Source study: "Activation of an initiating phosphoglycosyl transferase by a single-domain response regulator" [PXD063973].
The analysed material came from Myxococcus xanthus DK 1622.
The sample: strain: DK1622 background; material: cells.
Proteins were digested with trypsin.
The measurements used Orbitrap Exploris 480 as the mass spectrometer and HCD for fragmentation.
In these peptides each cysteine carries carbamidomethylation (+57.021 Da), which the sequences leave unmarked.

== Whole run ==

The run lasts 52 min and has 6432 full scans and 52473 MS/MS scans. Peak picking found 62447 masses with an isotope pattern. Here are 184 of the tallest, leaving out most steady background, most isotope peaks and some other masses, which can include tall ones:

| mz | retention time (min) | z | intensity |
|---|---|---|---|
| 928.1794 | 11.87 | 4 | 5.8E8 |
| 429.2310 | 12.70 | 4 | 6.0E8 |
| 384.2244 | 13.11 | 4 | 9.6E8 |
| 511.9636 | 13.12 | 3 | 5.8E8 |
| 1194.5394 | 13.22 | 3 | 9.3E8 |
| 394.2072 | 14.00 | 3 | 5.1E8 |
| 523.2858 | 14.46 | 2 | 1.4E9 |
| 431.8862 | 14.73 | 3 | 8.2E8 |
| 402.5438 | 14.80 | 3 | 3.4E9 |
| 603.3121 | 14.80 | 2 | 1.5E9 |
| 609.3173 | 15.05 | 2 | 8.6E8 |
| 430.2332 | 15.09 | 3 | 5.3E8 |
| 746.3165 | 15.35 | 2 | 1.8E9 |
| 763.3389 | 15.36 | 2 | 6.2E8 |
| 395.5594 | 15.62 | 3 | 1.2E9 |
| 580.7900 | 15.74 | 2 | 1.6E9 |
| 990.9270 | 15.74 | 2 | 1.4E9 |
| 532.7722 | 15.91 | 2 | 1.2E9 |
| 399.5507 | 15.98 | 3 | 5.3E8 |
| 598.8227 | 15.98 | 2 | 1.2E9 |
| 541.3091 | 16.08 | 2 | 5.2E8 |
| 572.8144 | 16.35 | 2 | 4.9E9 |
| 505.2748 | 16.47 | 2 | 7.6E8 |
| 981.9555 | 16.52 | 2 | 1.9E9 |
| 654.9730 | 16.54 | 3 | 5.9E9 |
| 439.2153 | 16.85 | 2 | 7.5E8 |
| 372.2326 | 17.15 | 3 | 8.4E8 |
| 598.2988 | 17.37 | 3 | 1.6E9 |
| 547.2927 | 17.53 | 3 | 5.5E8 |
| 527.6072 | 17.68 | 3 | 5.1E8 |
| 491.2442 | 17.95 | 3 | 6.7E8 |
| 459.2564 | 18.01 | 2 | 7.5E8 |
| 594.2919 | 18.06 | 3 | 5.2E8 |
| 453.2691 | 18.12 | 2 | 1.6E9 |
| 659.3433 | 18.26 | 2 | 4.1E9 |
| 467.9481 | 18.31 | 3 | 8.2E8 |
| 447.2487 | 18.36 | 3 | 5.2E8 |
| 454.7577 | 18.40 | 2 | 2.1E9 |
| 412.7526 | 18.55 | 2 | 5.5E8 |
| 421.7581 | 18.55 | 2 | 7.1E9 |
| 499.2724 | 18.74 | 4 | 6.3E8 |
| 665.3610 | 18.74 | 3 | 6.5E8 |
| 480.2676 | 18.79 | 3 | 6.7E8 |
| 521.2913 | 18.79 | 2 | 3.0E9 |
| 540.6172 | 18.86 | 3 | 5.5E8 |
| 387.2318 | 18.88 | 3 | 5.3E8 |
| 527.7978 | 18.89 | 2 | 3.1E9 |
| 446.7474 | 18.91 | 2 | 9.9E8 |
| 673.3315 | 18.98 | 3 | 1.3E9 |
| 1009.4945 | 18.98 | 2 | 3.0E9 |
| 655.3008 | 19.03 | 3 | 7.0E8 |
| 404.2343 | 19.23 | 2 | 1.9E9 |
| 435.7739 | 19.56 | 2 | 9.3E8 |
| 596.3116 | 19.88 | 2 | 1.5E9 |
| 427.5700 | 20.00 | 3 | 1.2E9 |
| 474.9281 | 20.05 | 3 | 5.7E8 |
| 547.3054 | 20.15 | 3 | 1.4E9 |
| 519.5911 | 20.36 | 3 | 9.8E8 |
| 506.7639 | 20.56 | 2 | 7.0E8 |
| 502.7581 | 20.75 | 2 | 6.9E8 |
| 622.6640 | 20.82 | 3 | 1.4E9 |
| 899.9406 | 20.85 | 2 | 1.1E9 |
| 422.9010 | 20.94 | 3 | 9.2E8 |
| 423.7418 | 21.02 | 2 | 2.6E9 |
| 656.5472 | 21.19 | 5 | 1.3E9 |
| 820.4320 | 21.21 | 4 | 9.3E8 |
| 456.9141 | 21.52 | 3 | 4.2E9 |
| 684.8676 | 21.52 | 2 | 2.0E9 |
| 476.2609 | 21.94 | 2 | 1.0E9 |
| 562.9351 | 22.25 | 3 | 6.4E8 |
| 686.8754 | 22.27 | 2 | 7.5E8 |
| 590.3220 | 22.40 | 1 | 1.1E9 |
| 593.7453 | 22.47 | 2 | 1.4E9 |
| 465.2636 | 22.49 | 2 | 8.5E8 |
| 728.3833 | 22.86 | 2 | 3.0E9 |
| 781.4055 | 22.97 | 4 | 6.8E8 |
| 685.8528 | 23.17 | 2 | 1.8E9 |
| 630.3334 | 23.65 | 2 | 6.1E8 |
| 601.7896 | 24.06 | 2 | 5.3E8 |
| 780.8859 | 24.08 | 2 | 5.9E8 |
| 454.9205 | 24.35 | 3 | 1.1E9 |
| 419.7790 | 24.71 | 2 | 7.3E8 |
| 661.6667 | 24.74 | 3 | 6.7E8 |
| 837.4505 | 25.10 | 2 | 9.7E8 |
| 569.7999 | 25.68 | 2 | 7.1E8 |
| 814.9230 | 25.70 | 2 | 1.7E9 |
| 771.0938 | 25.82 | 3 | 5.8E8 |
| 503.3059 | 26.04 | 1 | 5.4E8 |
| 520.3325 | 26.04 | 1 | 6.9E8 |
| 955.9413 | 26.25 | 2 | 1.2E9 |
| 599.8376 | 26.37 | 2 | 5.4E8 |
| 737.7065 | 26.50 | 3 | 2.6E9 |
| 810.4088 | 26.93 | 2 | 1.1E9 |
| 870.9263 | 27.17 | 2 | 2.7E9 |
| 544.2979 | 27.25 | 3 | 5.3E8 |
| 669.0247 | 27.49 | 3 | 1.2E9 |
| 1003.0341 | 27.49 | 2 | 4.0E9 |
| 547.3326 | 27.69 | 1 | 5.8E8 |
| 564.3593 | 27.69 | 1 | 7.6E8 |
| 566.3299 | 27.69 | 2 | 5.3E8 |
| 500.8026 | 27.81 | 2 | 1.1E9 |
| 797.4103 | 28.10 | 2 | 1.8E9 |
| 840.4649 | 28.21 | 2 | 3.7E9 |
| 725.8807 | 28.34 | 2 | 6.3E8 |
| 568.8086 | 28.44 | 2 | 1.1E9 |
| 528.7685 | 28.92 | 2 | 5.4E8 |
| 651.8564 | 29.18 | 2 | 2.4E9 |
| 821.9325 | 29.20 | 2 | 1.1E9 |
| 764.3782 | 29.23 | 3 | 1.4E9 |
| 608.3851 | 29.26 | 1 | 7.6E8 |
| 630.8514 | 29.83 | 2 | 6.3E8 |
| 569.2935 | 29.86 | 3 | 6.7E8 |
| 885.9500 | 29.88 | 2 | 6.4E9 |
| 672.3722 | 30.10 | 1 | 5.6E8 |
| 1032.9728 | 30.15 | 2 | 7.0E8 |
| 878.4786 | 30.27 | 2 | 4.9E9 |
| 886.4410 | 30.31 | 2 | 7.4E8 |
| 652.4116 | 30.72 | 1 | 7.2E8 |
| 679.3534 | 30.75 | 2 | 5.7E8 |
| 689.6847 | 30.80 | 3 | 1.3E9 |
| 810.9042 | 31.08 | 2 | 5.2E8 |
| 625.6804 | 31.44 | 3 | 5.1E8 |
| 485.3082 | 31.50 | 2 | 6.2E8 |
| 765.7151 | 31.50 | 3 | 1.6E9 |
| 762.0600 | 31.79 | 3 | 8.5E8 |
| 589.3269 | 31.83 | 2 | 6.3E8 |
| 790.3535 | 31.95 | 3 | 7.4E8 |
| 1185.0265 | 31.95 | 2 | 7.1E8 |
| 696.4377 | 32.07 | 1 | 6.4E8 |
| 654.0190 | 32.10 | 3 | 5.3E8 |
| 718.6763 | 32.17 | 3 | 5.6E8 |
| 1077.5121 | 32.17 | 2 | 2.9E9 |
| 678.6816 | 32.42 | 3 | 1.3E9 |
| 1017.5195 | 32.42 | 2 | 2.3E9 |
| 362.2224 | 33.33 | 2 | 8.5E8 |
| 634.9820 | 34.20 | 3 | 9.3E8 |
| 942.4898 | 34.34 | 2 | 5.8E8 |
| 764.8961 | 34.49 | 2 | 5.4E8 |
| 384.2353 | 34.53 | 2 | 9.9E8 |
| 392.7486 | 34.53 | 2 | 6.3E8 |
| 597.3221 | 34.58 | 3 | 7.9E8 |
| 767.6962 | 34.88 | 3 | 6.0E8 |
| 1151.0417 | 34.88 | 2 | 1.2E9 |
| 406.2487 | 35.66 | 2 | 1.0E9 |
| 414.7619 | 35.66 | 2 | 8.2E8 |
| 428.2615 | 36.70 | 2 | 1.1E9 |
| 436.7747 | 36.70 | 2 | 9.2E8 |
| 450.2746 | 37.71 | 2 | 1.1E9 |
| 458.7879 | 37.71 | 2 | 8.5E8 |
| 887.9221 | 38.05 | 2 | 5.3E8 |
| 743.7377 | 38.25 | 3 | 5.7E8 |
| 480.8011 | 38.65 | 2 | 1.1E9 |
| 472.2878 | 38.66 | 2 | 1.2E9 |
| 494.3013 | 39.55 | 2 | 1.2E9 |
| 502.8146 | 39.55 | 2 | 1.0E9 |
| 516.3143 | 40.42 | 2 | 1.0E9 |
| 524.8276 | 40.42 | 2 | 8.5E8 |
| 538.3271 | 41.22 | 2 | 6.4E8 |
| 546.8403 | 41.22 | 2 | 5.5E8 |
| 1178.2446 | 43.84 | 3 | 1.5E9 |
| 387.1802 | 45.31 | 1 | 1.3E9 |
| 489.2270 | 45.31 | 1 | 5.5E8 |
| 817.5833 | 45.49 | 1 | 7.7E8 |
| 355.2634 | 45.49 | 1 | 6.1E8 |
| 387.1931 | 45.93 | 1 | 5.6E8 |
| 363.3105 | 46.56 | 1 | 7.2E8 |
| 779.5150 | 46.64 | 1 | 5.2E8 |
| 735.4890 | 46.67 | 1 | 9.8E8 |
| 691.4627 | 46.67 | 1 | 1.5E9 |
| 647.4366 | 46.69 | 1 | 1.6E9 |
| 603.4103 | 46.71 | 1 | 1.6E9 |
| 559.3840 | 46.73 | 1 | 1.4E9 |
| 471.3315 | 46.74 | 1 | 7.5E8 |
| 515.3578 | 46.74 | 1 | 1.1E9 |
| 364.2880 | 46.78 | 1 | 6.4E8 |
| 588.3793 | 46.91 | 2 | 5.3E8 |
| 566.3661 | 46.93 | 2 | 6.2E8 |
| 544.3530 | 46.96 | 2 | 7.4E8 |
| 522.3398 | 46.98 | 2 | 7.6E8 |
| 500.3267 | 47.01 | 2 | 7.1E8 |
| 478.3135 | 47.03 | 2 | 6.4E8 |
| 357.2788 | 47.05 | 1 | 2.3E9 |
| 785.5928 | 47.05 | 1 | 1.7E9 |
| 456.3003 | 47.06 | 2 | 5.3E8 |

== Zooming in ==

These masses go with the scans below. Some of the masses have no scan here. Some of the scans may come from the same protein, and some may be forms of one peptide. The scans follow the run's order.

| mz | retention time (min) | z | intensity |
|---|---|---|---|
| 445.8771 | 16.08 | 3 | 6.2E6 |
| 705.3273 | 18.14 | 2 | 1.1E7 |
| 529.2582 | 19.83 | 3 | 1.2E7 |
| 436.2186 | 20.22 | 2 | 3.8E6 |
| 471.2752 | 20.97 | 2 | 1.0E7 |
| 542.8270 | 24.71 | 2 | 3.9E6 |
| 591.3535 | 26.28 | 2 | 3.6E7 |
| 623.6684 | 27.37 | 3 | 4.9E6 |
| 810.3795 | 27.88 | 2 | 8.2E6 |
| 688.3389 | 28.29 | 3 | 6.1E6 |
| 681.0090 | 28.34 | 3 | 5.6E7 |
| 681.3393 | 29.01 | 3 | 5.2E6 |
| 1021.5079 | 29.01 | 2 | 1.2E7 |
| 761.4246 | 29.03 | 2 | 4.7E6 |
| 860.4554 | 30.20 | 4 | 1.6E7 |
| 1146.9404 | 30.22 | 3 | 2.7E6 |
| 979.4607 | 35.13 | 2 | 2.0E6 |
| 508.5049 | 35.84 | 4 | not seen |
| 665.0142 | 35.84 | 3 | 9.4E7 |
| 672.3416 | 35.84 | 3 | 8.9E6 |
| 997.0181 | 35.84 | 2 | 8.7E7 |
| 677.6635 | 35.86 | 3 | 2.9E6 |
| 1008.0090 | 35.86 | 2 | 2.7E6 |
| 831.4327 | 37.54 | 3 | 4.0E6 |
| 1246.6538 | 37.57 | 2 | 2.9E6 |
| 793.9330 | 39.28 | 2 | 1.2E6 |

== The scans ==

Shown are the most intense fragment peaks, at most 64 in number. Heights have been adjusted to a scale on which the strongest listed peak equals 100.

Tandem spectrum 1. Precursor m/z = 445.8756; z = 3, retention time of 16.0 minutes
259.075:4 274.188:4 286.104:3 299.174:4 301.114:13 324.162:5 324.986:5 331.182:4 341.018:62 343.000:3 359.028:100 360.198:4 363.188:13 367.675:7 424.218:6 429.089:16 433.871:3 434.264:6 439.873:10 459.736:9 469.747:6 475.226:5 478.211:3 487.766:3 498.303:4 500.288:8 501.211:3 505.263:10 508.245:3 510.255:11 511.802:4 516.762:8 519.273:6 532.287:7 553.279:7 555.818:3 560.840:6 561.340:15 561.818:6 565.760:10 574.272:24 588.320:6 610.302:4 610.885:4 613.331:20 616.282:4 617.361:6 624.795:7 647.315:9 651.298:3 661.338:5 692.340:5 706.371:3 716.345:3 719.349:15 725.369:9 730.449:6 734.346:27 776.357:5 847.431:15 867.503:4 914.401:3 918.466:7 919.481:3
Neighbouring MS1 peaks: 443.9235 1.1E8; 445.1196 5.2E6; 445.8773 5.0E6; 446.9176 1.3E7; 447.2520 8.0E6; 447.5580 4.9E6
Leading candidate: STDNALSHFESK (confidence 0.99)
Matched peaks: b3-H2O at 286.104, internal NAL at 299.174, internal DNA at 301.114, y5(2+) at 324.162, y3 at 363.188, y6(2+) at 367.675, y7(2+) at 424.218, p-H2O(3+) at 439.873, y8(2+) at 459.736, internal SHFE at 501.211, y9-NH3(2+) at 508.245, y4 at 510.255, y9(2+) at 516.762, y10-NH3(2+) at 565.760, y10(2+) at 574.272, y11-NH3(2+) at 616.282, y11(2+) at 624.795, y5 at 647.315, y6 at 734.346, y7 at 847.431, y8 at 918.466
Apparently also in the isolation window: TNLANVHLDQGR/3 at m/z 446.57, with y3 at 360.198, y4 at 475.226, b6 at 613.331, y6 at 725.369

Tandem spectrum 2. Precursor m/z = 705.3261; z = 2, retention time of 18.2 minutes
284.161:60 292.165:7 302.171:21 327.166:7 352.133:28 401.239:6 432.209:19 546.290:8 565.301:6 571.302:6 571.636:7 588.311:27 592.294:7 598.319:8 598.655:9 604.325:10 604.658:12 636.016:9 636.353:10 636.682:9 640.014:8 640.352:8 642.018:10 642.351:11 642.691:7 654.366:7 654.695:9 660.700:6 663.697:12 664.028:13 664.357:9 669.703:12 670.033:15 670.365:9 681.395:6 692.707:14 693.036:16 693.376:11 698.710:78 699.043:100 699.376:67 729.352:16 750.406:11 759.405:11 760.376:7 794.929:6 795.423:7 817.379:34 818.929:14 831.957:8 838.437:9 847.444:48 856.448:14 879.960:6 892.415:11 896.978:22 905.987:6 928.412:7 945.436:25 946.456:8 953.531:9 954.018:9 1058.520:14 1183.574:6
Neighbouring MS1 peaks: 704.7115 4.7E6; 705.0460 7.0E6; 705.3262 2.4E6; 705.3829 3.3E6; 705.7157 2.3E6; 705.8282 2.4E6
Leading candidate: GFM(ox)IQGGDPTGTGR (confidence 0.80); other (confidence 0.20)
Matched peaks: b3 at 352.133, y6 at 588.311, y9 at 817.379, y10-NH3 at 928.412, y10 at 945.436, y11 at 1058.520

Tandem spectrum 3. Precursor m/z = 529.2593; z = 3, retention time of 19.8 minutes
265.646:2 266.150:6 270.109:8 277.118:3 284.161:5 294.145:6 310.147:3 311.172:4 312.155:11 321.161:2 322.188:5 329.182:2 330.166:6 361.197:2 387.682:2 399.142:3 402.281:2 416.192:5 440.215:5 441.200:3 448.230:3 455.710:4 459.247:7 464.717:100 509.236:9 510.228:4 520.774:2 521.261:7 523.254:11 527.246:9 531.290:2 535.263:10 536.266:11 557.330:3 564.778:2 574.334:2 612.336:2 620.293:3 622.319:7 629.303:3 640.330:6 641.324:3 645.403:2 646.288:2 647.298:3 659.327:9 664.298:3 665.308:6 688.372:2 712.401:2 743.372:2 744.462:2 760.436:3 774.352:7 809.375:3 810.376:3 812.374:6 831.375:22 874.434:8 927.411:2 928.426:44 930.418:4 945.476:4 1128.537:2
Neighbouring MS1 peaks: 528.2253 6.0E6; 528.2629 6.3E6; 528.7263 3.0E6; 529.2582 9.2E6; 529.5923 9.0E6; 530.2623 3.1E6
Leading candidate: QSIESLPGDEAHFR (confidence 0.99)
Matched peaks: y4(2+) at 265.646, internal PGD at 270.109, b3-H2O at 311.172, b3-NH3 at 312.155, y5-H2O(2+) at 321.161, y2 at 322.188, b3 at 329.182, y5(2+) at 330.166, y6(2+) at 387.682, y7(2+) at 416.192, b4-H2O at 440.215, b4-NH3 at 441.200, y8-H2O(2+) at 455.710, y3 at 459.247, y8(2+) at 464.717, y9(2+) at 521.261, p-H2O(3+) at 523.254, b5-H2O at 527.246, y10(2+) at 564.778, y11-H2O(2+) at 620.293, y11(2+) at 629.303, b6-H2O at 640.330, y5 at 659.327, y6 at 774.352, y7 at 831.375, y8 at 928.426, y10 at 1128.537

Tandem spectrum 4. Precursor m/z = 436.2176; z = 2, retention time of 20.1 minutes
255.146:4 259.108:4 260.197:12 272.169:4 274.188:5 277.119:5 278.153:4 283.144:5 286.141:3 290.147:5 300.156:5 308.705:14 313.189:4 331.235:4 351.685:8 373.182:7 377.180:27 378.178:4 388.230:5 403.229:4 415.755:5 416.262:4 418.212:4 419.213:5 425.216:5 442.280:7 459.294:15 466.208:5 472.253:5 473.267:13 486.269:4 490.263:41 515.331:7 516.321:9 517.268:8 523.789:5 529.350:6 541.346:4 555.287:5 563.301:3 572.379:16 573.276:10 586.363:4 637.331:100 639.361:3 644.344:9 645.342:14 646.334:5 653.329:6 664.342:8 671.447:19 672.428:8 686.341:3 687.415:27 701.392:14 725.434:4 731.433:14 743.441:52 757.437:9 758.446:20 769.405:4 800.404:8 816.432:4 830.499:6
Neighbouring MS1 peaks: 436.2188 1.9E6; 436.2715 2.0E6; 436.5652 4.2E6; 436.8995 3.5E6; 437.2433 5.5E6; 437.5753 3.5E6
Leading candidate: AYFLSDR (confidence 0.90)
Matched peaks: y2 at 290.147, y3 at 377.180, y4-H2O at 472.253, y4 at 490.263, y5 at 637.331
Apparently also in the isolation window: RTDLSAFENVR/3 at m/z 436.56, with y2 at 274.188, b3 at 373.182, y3 at 388.230, b4 at 486.269, y5 at 664.342

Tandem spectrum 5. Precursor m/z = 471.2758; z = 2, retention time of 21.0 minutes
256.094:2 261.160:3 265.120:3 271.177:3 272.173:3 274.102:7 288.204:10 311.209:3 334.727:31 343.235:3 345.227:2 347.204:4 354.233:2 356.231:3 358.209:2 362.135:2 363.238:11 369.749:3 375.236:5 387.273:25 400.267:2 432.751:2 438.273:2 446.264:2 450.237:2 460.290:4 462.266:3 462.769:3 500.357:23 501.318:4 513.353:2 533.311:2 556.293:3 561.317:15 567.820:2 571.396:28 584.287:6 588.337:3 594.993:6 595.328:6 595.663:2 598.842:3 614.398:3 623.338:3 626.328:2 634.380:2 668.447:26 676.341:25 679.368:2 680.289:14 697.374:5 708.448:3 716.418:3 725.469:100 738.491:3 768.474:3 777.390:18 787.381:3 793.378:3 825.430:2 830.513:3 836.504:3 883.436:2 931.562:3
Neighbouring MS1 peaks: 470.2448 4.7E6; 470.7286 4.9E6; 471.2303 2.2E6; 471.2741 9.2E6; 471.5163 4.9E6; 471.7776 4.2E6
Leading candidate: SEGPALVIR (confidence 0.99)
Matched peaks: b3-H2O at 256.094, y2-NH3 at 271.177, b3 at 274.102, y2 at 288.204, y6(2+) at 334.727, y7(2+) at 363.238, y3 at 387.273, p-H2O(2+) at 462.266, p-H2O(2+) isotope at 462.769, y4 at 500.357, y5 at 571.396, y6 at 668.447, y7-NH3 at 708.448, y7 at 725.469, y8-H2O at 836.504
Apparently also in the isolation window: YTDWSLR/2 at m/z 470.73, with b2 at 265.120, y3 at 375.236, y4 at 561.317, y5 at 676.341, y6 at 777.390

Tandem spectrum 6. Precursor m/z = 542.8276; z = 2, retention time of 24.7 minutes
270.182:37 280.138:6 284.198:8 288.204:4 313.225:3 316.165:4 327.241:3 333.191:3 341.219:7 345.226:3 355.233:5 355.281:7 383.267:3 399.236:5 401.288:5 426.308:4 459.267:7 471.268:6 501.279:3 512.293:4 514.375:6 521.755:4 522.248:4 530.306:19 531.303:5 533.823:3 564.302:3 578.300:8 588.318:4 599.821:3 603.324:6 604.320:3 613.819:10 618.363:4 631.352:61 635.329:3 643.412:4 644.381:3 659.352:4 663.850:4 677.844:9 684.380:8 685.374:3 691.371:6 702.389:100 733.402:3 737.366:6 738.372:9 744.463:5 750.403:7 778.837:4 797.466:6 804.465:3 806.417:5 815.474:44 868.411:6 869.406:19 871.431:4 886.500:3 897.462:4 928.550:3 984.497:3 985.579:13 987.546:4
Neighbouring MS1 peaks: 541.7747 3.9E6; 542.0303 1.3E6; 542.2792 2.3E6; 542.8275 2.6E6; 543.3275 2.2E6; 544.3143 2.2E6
Leading candidate: VGLLATANIGR (confidence 0.99)
Matched peaks: b3 at 270.182, internal GLL at 284.198, y3 at 345.226, internal GLLA at 355.233, b4 at 383.267, y8-H2O(2+) at 399.236, y4 at 459.267, y5 at 530.306, p-H2O(2+) at 533.823, y6 at 631.352, y7-H2O at 684.380, y7 at 702.389, y8-H2O at 797.466, y8 at 815.474, y9 at 928.550, y10 at 985.579

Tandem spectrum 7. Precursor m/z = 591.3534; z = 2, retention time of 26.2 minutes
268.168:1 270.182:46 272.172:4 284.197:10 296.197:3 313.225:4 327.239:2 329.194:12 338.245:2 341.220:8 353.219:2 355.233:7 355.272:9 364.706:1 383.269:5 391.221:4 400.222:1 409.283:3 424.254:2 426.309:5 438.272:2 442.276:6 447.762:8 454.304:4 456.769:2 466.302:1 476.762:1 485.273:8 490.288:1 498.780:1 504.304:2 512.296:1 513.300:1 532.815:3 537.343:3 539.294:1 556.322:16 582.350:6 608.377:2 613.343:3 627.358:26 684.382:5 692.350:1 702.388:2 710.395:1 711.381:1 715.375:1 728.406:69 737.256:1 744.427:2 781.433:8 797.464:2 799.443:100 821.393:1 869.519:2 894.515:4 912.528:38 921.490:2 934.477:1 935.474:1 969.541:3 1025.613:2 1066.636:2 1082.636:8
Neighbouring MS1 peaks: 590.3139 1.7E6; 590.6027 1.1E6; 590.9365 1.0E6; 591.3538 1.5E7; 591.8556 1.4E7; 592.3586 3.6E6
Compared with scan 6, the neutral mass is about 97.05 Da heavier. The peaks in common include that scan's b3 and b4. Moved by the same mass: that scan's y3 to 442.276 (y4 here), y4 to 556.322 (y5 here), y5 to 627.358 (y6 here), y6 to 728.406 (y7 here), y7 to 799.443 (y8 here).
Leading candidate: VGLLATANIGRP (confidence 0.99)
Matched peaks: b3 at 270.182, y2 at 272.172, internal GLL at 284.197, y3 at 329.194, internal GLLA at 355.233, a4 at 355.272, y7(2+) at 364.706, b4 at 383.269, y8-H2O(2+) at 391.221, y8(2+) at 400.222, a5 at 426.309, y4 at 442.276, y9-H2O(2+) at 447.762, b5 at 454.304, y9(2+) at 456.769, y10-H2O(2+) at 504.304, y11-H2O(2+) at 532.815, b6-H2O at 537.343, y5-NH3 at 539.294, y5 at 556.322, p-H2O(2+) at 582.350, b7-H2O at 608.377, y6 at 627.358, y7-H2O at 710.395, y7-NH3 at 711.381, y7 at 728.406, y8-H2O at 781.433, y8 at 799.443, y9-H2O at 894.515, y9 at 912.528, y10 at 1025.613, b11 at 1066.636, y11 at 1082.636

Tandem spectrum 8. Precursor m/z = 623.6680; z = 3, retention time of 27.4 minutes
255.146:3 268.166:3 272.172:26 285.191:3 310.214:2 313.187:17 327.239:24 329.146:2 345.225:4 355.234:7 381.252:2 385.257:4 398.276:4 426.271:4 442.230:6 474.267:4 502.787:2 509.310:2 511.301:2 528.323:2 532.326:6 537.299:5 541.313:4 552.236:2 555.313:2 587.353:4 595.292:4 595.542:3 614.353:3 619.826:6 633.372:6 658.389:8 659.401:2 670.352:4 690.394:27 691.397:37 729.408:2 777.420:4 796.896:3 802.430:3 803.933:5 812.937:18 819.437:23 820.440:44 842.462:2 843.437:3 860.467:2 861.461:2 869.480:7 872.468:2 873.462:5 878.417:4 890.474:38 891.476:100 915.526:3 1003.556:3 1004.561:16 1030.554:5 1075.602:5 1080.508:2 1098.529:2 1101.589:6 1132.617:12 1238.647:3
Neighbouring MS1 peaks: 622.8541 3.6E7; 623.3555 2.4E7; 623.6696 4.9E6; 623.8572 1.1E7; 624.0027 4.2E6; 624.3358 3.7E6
Leading candidate: MLATLTHADGSIAIEGIR (confidence 0.99)
Matched peaks: y3 at 345.225, y4 at 474.267, y5 at 587.353, y12(2+) at 619.826, y6 at 658.389, y13(2+) at 670.352, y15(2+) at 777.420, y16-H2O(2+) at 803.933, y16(2+) at 812.937, y17-H2O(2+) at 860.467, y17(2+) at 869.480, y9 at 915.526, y10 at 1030.554, b11-H2O at 1080.508, b11 at 1098.529, y11 at 1101.589, y12 at 1238.647
Apparently also in the isolation window: LGAIAEGTFIPR/2 at m/z 622.85, with y2 at 272.172, b4 at 355.234, y3 at 385.257, b5 at 426.271, y4 at 532.326, b6 at 555.313, y5 at 633.372, y6 at 690.394, y7 at 819.437, y8 at 890.474, y9 at 1003.556

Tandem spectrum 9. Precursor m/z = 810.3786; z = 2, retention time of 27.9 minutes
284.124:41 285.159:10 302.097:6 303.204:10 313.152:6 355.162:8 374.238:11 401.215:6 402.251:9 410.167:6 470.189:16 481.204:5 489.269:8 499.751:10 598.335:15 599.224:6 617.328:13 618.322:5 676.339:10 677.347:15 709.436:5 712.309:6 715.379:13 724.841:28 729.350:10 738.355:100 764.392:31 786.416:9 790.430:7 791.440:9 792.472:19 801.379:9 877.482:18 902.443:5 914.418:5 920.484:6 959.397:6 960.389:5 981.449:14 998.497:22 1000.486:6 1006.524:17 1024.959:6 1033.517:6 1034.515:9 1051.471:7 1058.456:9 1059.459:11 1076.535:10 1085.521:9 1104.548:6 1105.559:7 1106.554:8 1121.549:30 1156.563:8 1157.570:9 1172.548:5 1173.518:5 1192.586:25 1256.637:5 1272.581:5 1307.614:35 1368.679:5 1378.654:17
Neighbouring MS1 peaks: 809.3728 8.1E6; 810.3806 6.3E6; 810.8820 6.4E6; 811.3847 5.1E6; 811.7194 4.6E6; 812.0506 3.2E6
Leading candidate: GSPADADELFQDAVGK (confidence 0.99)
Matched peaks: internal PAD at 284.124, a4 at 285.159, internal DAD at 302.097, y3 at 303.204, b4 at 313.152, internal PADA at 355.162, y4 at 374.238, b5-H2O at 410.167, internal PADAD at 470.189, b6-H2O at 481.204, y5 at 489.269, y6 at 617.328, y14-H2O(2+) at 729.350, y14(2+) at 738.355, y7 at 764.392, p-H2O(2+) at 801.379, y8 at 877.482, y9 at 1006.524, y10 at 1121.549, y11 at 1192.586, y12 at 1307.614, y13 at 1378.654

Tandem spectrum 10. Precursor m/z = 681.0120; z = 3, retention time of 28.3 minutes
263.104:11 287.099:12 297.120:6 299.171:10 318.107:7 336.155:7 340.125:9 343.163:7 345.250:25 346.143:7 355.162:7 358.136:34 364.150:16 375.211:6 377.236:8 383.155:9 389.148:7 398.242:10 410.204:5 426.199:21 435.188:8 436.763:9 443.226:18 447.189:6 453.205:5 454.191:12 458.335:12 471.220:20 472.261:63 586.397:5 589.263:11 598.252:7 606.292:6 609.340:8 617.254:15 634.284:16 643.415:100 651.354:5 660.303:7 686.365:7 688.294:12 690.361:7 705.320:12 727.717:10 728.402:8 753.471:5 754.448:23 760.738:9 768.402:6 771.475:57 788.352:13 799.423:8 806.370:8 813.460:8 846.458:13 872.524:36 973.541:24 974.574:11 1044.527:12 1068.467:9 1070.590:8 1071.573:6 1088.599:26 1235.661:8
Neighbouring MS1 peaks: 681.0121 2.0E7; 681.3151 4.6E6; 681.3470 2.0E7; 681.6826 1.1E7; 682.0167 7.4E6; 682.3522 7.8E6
Leading candidate: AGNDLYATFDTTQGQIVVK (confidence 0.99)
Matched peaks: internal FD at 263.104, internal GND at 287.099, internal GQI at 299.171, internal YAT at 336.155, b4-H2O at 340.125, internal NDL at 343.163, y3 at 345.250, internal TFD-H2O at 346.143, b4 at 358.136, internal TFD at 364.150, internal GQIV at 398.242, internal ATFD at 435.188, y8(2+) at 436.763, a5 at 443.226, b5-H2O at 453.205, b5-NH3 at 454.191, y4 at 458.335, b5 at 471.220, y5 at 586.397, a6 at 606.292, b6-NH3 at 617.254, b6 at 634.284, y6 at 643.415, b7-NH3 at 688.294, b7 at 705.320, y7-NH3 at 754.448, y7 at 771.475, b8-H2O at 788.352, b8 at 806.370, y8 at 872.524, b10 at 1068.467, y10-H2O at 1070.590, y10-NH3 at 1071.573, y10 at 1088.599, y11 at 1235.661

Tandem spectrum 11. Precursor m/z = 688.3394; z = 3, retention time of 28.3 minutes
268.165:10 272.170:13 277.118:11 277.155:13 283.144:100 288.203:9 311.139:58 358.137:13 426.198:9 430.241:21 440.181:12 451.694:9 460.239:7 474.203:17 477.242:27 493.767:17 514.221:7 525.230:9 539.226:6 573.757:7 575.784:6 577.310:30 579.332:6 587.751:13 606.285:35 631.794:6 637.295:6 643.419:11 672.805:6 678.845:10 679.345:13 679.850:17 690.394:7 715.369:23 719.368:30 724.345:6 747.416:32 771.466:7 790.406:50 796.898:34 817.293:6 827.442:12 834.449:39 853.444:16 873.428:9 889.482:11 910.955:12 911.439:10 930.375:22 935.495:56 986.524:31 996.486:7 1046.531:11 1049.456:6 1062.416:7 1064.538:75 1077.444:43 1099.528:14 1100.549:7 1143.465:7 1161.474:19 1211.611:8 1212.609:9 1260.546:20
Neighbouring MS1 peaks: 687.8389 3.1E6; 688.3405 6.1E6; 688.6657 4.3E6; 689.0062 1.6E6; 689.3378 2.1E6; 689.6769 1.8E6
Leading candidate: AGNDLYATFDTTQGQIVVK with a sodium ion in place of a proton (+21.982 Da); the site is not settled (confidence 0.40); other (confidence 0.60)
Matched peaks: b4 at 358.137, y6 at 643.419, y12(2+) at 679.850, y13(2+) at 715.369, y7 at 771.466, y14(2+) at 796.898, y15(2+) at 853.444, y16(2+) at 910.955, y18(2+) at 996.486

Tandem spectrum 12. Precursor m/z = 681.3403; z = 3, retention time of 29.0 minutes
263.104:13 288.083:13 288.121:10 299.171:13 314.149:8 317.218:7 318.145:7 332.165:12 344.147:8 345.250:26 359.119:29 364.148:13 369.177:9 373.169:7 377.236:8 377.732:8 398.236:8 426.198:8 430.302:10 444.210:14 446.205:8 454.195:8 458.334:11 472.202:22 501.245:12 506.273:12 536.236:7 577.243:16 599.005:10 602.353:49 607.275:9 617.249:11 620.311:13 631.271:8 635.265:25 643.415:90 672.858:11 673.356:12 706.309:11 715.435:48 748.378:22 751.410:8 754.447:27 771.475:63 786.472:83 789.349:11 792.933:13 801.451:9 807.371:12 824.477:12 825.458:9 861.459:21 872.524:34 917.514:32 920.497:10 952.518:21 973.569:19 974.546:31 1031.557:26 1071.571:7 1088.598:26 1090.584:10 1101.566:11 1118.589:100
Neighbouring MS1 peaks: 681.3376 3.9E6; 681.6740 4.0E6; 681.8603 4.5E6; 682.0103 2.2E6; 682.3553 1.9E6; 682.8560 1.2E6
Against scan 10, the neutral mass is about 0.98 Da heavier. Shared peaks include that scan's y3, y4, y6, y7, y8 and y10. Moved by the same mass: scan 10's b4 to 359.119, b5 to 472.202, b6 to 635.265, b7 to 706.309.
Leading candidate: AGN(deam)DLYATFDTTQGQIVVK (confidence 0.95)
Matched peaks: internal GN(deam)D at 288.083, internal GQI at 299.171, internal QGQ at 314.149, internal N(deam)DL at 344.147, y3 at 345.250, b4 at 359.119, y7-NH3(2+) at 377.732, a5 at 444.210, b5-H2O at 454.195, y4 at 458.334, b5 at 472.202, a6 at 607.275, b6-H2O at 617.249, b6 at 635.265, y6 at 643.415, b7 at 706.309, y7-NH3 at 754.447, y7 at 771.475, b8-H2O at 789.349, y8 at 872.524, y9 at 973.569, y10-NH3 at 1071.571, y10 at 1088.598

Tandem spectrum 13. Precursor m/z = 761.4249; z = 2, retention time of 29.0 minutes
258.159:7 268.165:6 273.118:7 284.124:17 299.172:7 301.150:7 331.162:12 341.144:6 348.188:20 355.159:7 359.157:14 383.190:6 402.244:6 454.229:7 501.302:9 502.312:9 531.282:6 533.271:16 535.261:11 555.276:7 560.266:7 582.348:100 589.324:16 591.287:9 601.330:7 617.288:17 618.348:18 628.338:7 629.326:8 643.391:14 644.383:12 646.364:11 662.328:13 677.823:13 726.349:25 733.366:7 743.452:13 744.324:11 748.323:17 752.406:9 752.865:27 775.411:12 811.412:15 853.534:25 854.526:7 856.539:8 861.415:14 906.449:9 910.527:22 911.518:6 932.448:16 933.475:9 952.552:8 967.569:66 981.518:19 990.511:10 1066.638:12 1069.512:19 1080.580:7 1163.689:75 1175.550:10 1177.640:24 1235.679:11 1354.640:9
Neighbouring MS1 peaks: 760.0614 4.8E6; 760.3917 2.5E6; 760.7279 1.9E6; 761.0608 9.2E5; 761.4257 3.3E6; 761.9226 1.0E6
Leading candidate: ATGEPVGGPLGALVQR (confidence 0.90)
Matched peaks: internal GPL at 268.165, internal GEP at 284.124, a4 at 331.162, b4-H2O at 341.144, b4 at 359.157, internal GEPV at 383.190, y3 at 402.244, b6 at 555.276, y12(2+) at 582.348, y6 at 643.391, p-H2O(2+) at 752.406, y8 at 853.534, y10 at 967.569, y11 at 1066.638, y12 at 1163.689

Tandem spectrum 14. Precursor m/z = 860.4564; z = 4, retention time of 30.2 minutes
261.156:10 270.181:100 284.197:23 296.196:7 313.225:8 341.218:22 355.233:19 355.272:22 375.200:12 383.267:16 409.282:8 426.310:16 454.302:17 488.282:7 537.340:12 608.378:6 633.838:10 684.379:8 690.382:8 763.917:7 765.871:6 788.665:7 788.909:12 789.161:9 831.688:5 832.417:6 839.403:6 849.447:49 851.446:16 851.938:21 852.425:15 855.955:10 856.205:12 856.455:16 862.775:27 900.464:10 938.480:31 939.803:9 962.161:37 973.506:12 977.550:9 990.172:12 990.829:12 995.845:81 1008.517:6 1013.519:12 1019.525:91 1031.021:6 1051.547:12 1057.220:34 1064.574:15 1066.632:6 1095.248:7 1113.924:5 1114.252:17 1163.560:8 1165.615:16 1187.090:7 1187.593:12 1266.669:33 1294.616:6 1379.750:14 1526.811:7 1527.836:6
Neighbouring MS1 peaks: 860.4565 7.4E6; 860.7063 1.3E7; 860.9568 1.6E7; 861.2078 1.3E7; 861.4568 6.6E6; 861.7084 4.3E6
Compared with scan 7, this peptide measures about 2257.10 Da heavier. The peaks in common include scan 7's b3, b4, b5 and b11.
Leading candidate: VGLLATANIGRPNTN(deam)GSQFFITTSKPTYLNNK (confidence 0.95)
Matched peaks: y2 at 261.156, b3 at 270.181, internal GLL at 284.197, internal GLLA at 355.233, a4 at 355.272, y3 at 375.200, b4 at 383.267, a5 at 426.310, b5 at 454.302, y4 at 488.282, b6-H2O at 537.340, b7-H2O at 608.378, y11(2+) at 633.838, y12(2+) at 690.382, y13(2+) at 763.917, y7-NH3 at 832.417, y7 at 849.447, p-H2O(4+) at 855.955, p-NH3(4+) at 856.205, p-NH3(4+) isotope at 856.455, y23(3+) at 862.775, y24(3+) at 900.464, y25(3+) at 938.480, y26(3+) at 962.161, y17(2+) at 973.506, y8 at 977.550, y27(3+) at 995.845, y28(3+) at 1019.525, y18(2+) at 1031.021, y29(3+) at 1057.220, y9 at 1064.574, b11 at 1066.632, y31(3+) at 1113.924, y31(3+) isotope at 1114.252, y10 at 1165.615, y21(2+) at 1187.090, y21(2+) isotope at 1187.593, y11 at 1266.669, y12 at 1379.750, y13 at 1526.811

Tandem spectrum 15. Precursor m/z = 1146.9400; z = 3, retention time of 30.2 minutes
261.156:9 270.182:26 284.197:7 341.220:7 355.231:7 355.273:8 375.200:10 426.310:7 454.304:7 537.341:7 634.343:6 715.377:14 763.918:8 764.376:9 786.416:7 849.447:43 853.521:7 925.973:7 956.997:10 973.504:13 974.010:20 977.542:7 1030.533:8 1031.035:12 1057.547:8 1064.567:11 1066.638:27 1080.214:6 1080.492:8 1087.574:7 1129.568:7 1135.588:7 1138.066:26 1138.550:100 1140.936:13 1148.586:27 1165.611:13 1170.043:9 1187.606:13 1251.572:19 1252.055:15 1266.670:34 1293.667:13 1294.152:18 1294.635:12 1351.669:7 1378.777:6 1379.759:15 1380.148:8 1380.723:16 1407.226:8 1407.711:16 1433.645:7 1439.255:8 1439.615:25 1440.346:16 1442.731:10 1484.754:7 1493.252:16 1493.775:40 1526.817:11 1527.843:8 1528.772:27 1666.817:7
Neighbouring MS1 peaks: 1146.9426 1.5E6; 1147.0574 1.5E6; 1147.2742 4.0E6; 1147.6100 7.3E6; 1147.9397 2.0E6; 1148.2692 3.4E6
Same neutral mass as scan 14, in a different charge state and at about the same time. Shared peaks include scan 14's y9, y10, y11, y12, y13, y13(2+), y17(2+) and y18(2+).
Leading candidate: VGLLATANIGRPNTN(deam)GSQFFITTSKPTYLNNK (confidence 0.95)
Matched peaks: y2 at 261.156, b3 at 270.182, internal GLL at 284.197, internal GLLA at 355.231, y3 at 375.200, a5 at 426.310, b5 at 454.304, b6-H2O at 537.341, y13(2+) at 763.918, y7 at 849.447, b9 at 853.521, b19(2+) at 956.997, y17(2+) at 973.504, y17(2+) isotope at 974.010, y8 at 977.542, b20(2+) at 1030.533, y18(2+) at 1031.035, y9 at 1064.567, b11 at 1066.638, y20-H2O(2+) at 1129.568, y20(2+) at 1138.550, p-H2O(3+) at 1140.936, y10-NH3 at 1148.586, y10 at 1165.611, y11 at 1266.670, y23(2+) at 1293.667, b14 at 1378.777, y12 at 1379.759, y25(2+) at 1407.226, y26(2+) at 1442.731, y27-NH3(2+) at 1484.754, y27(2+) at 1493.252, y13 at 1526.817, y28(2+) at 1528.772

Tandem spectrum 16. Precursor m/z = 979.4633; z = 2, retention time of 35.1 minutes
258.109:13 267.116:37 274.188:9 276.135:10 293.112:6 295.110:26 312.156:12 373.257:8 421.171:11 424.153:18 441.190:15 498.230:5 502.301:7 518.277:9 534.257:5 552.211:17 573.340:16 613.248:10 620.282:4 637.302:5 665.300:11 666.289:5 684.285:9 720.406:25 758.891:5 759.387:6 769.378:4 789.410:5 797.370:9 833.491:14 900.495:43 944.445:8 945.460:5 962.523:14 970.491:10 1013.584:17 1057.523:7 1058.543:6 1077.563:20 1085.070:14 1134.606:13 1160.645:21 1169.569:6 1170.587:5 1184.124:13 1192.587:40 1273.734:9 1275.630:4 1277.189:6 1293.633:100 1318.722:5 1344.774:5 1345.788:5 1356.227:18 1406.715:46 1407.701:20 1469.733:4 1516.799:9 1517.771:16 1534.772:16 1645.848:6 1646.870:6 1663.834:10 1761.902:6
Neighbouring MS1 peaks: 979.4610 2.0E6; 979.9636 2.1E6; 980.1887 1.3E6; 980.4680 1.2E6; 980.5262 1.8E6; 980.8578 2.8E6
Leading candidate: MYEQLTDDELFAEVVR (confidence 0.99)
Matched peaks: internal EQ at 258.109, a2 at 267.116, y2 at 274.188, internal YE at 293.112, b2 at 295.110, y3 at 373.257, internal YEQ at 421.171, b3 at 424.153, y4 at 502.301, internal YEQL at 534.257, b4 at 552.211, y5 at 573.340, a5 at 637.302, b5 at 665.300, y6 at 720.406, y13-H2O(2+) at 758.891, y13-NH3(2+) at 759.387, y7 at 833.491, y8 at 962.523, y9 at 1077.563, y10 at 1192.587, y11-H2O at 1275.630, y11 at 1293.633, y12 at 1406.715, y13-NH3 at 1517.771, y13 at 1534.772, y14 at 1663.834

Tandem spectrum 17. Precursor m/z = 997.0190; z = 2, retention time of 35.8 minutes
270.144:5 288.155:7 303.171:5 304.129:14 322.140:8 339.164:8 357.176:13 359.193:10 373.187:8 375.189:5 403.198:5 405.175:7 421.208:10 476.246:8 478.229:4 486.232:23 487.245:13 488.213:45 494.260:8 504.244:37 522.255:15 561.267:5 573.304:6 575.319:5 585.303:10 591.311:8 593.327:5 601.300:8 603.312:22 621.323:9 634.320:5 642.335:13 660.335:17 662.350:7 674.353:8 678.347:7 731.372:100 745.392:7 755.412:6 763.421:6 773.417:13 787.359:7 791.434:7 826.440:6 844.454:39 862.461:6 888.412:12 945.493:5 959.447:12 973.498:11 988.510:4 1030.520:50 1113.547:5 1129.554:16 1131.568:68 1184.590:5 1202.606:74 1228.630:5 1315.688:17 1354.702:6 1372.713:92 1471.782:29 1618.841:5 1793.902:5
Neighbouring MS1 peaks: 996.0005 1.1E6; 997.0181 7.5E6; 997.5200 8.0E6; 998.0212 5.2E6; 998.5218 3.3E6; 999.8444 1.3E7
Leading candidate: TVSSFVGLATGELPFQDPK (confidence 0.99)
Matched peaks: b3-H2O at 270.144, b3 at 288.155, internal SSF-H2O at 304.129, internal SSF at 322.140, b4-H2O at 357.176, y3 at 359.193, internal PFQ at 373.187, b4 at 375.189, internal VSSF at 421.208, y4 at 487.245, internal PFQD at 488.213, a5 at 494.260, b5-H2O at 504.244, b5 at 522.255, a6 at 593.327, b6-H2O at 603.312, b6 at 621.323, y5 at 634.320, b7-H2O at 660.335, b7 at 678.347, y6 at 731.372, b8-H2O at 773.417, b8 at 791.434, y7-H2O at 826.440, y7 at 844.454, b9 at 862.461, b10-H2O at 945.493, y8 at 973.498, p-NH3(2+) at 988.510, y9 at 1030.520, y10-H2O at 1113.547, y10 at 1131.568, y11-H2O at 1184.590, y11 at 1202.606, y12 at 1315.688, y13-H2O at 1354.702, y13 at 1372.713, y14 at 1471.782, y15 at 1618.841

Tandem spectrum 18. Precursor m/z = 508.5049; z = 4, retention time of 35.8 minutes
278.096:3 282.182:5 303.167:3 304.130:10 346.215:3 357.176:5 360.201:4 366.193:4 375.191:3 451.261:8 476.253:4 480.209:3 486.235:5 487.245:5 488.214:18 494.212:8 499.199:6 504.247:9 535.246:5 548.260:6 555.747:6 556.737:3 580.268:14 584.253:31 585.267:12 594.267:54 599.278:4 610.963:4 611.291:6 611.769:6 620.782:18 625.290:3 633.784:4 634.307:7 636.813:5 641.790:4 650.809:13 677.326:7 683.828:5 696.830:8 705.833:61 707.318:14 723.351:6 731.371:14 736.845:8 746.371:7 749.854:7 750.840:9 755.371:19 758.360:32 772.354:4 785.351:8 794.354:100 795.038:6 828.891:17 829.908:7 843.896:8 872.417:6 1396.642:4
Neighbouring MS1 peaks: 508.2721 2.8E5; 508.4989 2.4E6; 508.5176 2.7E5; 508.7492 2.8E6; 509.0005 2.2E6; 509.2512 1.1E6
Relative to scan 17, the neutral mass is about 37.97 Da heavier. Recurring here: that scan's b4, y4, y5 and y6.
Leading candidate: TVSSFVGLATGELPFQDPK and a potassium ion in place of a proton (+37.956 Da), position not fixed by the fragments (confidence 0.90)
Matched peaks: b4-H2O at 357.176, y6(2+) at 366.193, b4 at 375.191, y4 at 487.245, internal PFQD at 488.214, p-NH3(4+) at 504.247, y10(2+) at 585.267, y11-H2O(2+) at 611.769, y11(2+) at 620.782, y5 at 634.307, y12(2+) at 677.326, y13-H2O(2+) at 696.830, y13(2+) at 705.833, y6 at 731.371, y14-H2O(2+) at 746.371, y14(2+) at 755.371, y15(2+) at 828.891, y16(2+) at 872.417

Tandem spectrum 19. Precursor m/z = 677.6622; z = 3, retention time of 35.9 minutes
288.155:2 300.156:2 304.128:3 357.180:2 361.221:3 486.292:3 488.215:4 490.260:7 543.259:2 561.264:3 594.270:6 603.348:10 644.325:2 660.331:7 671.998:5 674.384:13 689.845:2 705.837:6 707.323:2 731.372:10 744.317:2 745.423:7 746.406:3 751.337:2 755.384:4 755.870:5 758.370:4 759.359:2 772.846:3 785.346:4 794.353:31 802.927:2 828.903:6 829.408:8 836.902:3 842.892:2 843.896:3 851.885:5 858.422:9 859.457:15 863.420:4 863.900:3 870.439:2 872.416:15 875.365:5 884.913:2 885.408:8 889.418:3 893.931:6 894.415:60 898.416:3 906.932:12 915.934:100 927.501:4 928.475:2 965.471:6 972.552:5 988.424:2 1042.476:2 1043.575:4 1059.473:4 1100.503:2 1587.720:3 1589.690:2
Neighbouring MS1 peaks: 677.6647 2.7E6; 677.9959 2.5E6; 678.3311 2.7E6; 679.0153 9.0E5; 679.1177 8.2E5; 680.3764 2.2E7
Leading candidate: TVSSFVGLATGELPFQDPK and a calcium ion in place of two protons (+37.947 Da), position not fixed by the fragments (confidence 0.40); other (confidence 0.60)
Matched peaks: b3 at 288.155, b4-H2O at 357.180, internal PFQD at 488.215, b7-H2O at 660.331, p-NH3(3+) at 671.998, y13(2+) at 705.837, y6 at 731.372, y15(2+) at 828.903, y15(2+) isotope at 829.408, y16-H2O(2+) at 863.420, y16-NH3(2+) at 863.900, y16(2+) at 872.416, y17-H2O(2+) at 906.932, y17(2+) at 915.934, y18(2+) at 965.471

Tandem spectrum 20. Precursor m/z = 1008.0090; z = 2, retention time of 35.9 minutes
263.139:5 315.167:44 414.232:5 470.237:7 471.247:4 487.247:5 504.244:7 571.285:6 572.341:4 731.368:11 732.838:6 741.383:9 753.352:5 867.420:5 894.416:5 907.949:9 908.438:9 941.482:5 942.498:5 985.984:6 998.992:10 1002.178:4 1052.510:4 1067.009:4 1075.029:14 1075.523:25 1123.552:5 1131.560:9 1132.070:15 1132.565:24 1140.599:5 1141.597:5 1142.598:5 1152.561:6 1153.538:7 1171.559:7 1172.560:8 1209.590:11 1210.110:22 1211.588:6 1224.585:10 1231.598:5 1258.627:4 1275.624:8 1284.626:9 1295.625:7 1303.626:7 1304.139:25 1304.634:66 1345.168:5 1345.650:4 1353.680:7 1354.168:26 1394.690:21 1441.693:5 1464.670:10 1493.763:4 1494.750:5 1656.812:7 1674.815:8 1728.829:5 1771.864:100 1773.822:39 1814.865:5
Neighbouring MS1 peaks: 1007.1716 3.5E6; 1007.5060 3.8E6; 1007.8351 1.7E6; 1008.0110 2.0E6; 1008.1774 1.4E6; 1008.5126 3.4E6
Relative to scan 17, this peptide measures about 21.98 Da heavier. Recurring here: scan 17's y4 and y6. Moved by the same mass: scan 17's y9 to 1052.510, y10 to 1153.538, y11 to 1224.585, y13 to 1394.690, y14 to 1493.763.
Leading candidate: TVSSFVGLATGELPFQDPK, carrying a sodium ion in place of a proton (+21.982 Da) at an undetermined site (confidence 0.90)
Matched peaks: y4 at 487.247, b5-H2O at 504.244, y6 at 731.368, y17(2+) at 907.949, p-H2O(2+) at 998.992, y9 at 1052.510, y10 at 1153.538, b12 at 1171.559, b12 isotope at 1172.560, y11 at 1224.585, b13 at 1284.626, y13 at 1394.690, y14 at 1493.763, b16 at 1656.812, b17 at 1771.864, y17 at 1814.865

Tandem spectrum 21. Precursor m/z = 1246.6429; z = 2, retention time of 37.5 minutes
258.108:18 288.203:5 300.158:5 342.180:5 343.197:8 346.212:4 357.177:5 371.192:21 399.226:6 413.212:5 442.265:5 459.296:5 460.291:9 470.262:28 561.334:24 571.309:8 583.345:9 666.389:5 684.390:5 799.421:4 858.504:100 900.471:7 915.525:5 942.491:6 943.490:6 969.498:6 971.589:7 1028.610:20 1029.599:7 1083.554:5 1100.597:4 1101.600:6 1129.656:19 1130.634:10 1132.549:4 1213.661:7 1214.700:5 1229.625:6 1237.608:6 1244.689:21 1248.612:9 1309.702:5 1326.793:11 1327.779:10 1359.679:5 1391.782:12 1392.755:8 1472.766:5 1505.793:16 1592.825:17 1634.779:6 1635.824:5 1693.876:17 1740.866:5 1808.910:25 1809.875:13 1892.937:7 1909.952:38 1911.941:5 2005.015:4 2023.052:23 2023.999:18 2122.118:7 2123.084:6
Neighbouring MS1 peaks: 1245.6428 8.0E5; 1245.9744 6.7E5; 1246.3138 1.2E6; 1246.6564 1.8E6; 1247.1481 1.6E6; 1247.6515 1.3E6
Leading candidate: ADAIVLTDTSNFDTGLPSITTALR (confidence 0.99)
Matched peaks: b3 at 258.108, y2 at 288.203, internal DAI at 300.158, a4 at 343.197, b4 at 371.192, internal DAIV at 399.226, a5 at 442.265, y4 at 460.291, b5 at 470.262, y5 at 561.334, internal PSITTA at 571.309, b6 at 583.345, b7-H2O at 666.389, b7 at 684.390, b8 at 799.421, y8 at 858.504, b9 at 900.471, b10-H2O at 969.498, y9 at 971.589, y10 at 1028.610, y11 at 1129.656, y12 at 1244.689, b12 at 1248.612, y14 at 1505.793, y15 at 1592.825, b16 at 1634.779, y16 at 1693.876, y17 at 1808.910, y18-NH3 at 1892.937, y18 at 1909.952, y19-H2O at 2005.015, y19 at 2023.052, y20 at 2122.118

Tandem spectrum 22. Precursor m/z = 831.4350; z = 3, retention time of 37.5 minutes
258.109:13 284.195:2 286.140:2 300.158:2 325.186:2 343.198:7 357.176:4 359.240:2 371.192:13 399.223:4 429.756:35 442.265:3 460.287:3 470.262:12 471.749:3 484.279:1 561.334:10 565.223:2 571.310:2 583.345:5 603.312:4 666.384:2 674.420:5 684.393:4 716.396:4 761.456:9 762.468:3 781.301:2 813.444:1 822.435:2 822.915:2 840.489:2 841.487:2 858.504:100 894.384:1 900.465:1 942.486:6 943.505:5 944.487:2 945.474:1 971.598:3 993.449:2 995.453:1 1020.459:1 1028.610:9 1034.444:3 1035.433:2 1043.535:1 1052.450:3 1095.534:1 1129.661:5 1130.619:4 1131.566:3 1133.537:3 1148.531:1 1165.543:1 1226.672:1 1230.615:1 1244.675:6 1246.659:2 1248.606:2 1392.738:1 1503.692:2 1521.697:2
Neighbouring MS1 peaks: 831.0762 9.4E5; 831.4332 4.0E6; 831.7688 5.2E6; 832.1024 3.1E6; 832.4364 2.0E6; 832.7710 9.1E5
The same neutral mass as scan 21, in a different charge state and at about the same time. The peaks in common include that scan's b9, b12, y4, y5, y8, y10, y11 and y12.
Leading candidate: ADAIVLTDTSNFDTGLPSITTALR (confidence 0.99)
Matched peaks: b3 at 258.109, internal AIV at 284.195, internal DAI at 300.158, a4 at 343.198, y3 at 359.240, b4 at 371.192, internal DAIV at 399.223, y8(2+) at 429.756, a5 at 442.265, y4 at 460.287, b5 at 470.262, y5 at 561.334, internal PSITTA at 571.310, b6 at 583.345, b7-H2O at 666.384, y6 at 674.420, b7 at 684.393, y7 at 761.456, y8-H2O at 840.489, y8 at 858.504, b9 at 900.465, y10 at 1028.610, y11 at 1129.661, y12-H2O at 1226.672, y12 at 1244.675, b12 at 1248.606, b15-H2O at 1503.692, b15 at 1521.697

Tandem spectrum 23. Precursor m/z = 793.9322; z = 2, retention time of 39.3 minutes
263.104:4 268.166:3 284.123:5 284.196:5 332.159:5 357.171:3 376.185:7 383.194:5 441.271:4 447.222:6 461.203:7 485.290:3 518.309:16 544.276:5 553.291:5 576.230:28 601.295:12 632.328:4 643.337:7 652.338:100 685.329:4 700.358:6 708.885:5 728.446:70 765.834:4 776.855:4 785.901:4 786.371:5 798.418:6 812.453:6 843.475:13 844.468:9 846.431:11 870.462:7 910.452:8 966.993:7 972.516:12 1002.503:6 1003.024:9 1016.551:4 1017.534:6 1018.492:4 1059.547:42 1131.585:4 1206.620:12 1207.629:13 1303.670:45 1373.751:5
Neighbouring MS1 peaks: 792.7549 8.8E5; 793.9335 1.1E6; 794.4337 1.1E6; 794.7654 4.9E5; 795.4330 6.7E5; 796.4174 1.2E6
Leading candidate: LGIPFSEDPLPFVR (confidence 0.99)
Matched peaks: internal GIP at 268.166, b3 at 284.196, internal PFS at 332.159, internal PFSE at 461.203, y4 at 518.309, internal PFSED at 576.230, y11-H2O(2+) at 643.337, y11(2+) at 652.338, y12(2+) at 708.885, y6 at 728.446, y7 at 843.475, y8 at 972.516, y9 at 1059.547, y10 at 1206.620, y10 isotope at 1207.629, y11 at 1303.670

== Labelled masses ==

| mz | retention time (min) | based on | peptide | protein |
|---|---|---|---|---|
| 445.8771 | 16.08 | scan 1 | STDNALSHFESK | Peptidase, M20 (Glutamate carboxypeptidase) family (Q1CZM7) |
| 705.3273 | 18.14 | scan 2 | GFM(ox)IQGGDPTGTGR (uncertain) | Peptidyl-prolyl cis-trans isomerase (Q1D5X7), if the peptide is right |
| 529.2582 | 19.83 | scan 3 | QSIESLPGDEAHFR | Peptidase, M20 (Glutamate carboxypeptidase) family (Q1CZM7) |
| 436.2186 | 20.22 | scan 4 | AYFLSDR | non-specific serine/threonine protein kinase (Q1D7I8) |
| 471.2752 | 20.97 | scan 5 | SEGPALVIR | non-specific serine/threonine protein kinase (Q1D7I8) |
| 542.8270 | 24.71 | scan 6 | VGLLATANIGR | Peptidyl-prolyl cis-trans isomerase (Q1D5X7) |
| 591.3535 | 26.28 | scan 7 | VGLLATANIGRP | Peptidyl-prolyl cis-trans isomerase (Q1D5X7) |
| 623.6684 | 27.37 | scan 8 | MLATLTHADGSIAIEGIR | Peptidase, M20 (Glutamate carboxypeptidase) family (Q1CZM7) |
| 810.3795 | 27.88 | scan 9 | GSPADADELFQDAVGK | RNA polymerase sigma-70 region 2 domain-containing protein (Q1DC61) |
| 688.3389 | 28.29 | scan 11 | AGNDLYATFDTTQGQIVVK and a sodium ion in place of a proton (+21.982 Da), position not fixed by the fragments (only a guess) | Peptidyl-prolyl cis-trans isomerase (Q1D5X7), if the peptide is right |
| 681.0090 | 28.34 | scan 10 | AGNDLYATFDTTQGQIVVK | Peptidyl-prolyl cis-trans isomerase (Q1D5X7) |
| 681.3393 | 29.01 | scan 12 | AGN(deam)DLYATFDTTQGQIVVK | Peptidyl-prolyl cis-trans isomerase (Q1D5X7) |
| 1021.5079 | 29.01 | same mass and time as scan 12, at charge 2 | AGN(deam)DLYATFDTTQGQIVVK | Peptidyl-prolyl cis-trans isomerase (Q1D5X7) |
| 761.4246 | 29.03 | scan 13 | ATGEPVGGPLGALVQR | RNA polymerase sigma-70 region 2 domain-containing protein (Q1DC61) |
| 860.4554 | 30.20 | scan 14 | VGLLATANIGRPNTN(deam)GSQFFITTSKPTYLNNK | Peptidyl-prolyl cis-trans isomerase (Q1D5X7) |
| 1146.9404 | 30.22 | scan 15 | VGLLATANIGRPNTN(deam)GSQFFITTSKPTYLNNK | Peptidyl-prolyl cis-trans isomerase (Q1D5X7) |
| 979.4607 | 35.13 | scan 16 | MYEQLTDDELFAEVVR | RNA polymerase sigma-70 region 2 domain-containing protein (Q1DC61) |
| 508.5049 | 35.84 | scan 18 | TVSSFVGLATGELPFQDPK plus a potassium ion in place of a proton (+37.956 Da), site not determined | Peptidyl-prolyl cis-trans isomerase (Q1D5X7) |
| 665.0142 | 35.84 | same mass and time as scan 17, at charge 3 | TVSSFVGLATGELPFQDPK | Peptidyl-prolyl cis-trans isomerase (Q1D5X7) |
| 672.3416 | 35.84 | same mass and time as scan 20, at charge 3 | TVSSFVGLATGELPFQDPK and a sodium ion in place of a proton (+21.982 Da), position not fixed by the fragments | Peptidyl-prolyl cis-trans isomerase (Q1D5X7) |
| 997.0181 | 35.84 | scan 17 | TVSSFVGLATGELPFQDPK | Peptidyl-prolyl cis-trans isomerase (Q1D5X7) |
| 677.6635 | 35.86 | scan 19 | TVSSFVGLATGELPFQDPK, carrying a calcium ion in place of two protons (+37.947 Da) at an undetermined site (only a guess) | Peptidyl-prolyl cis-trans isomerase (Q1D5X7), if the peptide is right |
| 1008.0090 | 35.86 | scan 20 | TVSSFVGLATGELPFQDPK with a sodium ion in place of a proton (+21.982 Da); the site is not settled | Peptidyl-prolyl cis-trans isomerase (Q1D5X7) |
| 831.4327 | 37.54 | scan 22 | ADAIVLTDTSNFDTGLPSITTALR | Peptidase, M20 (Glutamate carboxypeptidase) family (Q1CZM7) |
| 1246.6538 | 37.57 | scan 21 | ADAIVLTDTSNFDTGLPSITTALR | Peptidase, M20 (Glutamate carboxypeptidase) family (Q1CZM7) |
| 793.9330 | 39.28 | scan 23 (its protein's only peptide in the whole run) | LGIPFSEDPLPFVR | Sulfatase family protein (Q1DDH2) (rests on one peptide) |

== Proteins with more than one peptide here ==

- Scans 1, 3, 8, 21 and 22: 4 peptides of Peptidase, M20 (Glutamate carboxypeptidase) family (MXAN_6011, Q1CZM7). These scans cover residues 4-15, 178-201, 236-253 and 265-278 of its 468 residues.
- Scans 4 and 5: 2 peptides of non-specific serine/threonine protein kinase (MXAN_3182, Q1D7I8). These scans cover residues 533-539 and 543-551 of its 596 residues.
- Scans 6, 7, 10, 12, 14, 15, 17, 18 and 20: 5 peptides of Peptidyl-prolyl cis-trans isomerase (MXAN_3764, Q1D5X7). These scans cover residues 24-42, 51-69 and 123-154 of its 198 residues. Scans 2, 11 and 19 may belong here too.
- Scans 9, 13 and 16: 3 peptides of RNA polymerase sigma-70 region 2 domain-containing protein (MXAN_1510, Q1DC61). These scans cover residues 1-16, 19-34 and 53-68 of its 222 residues.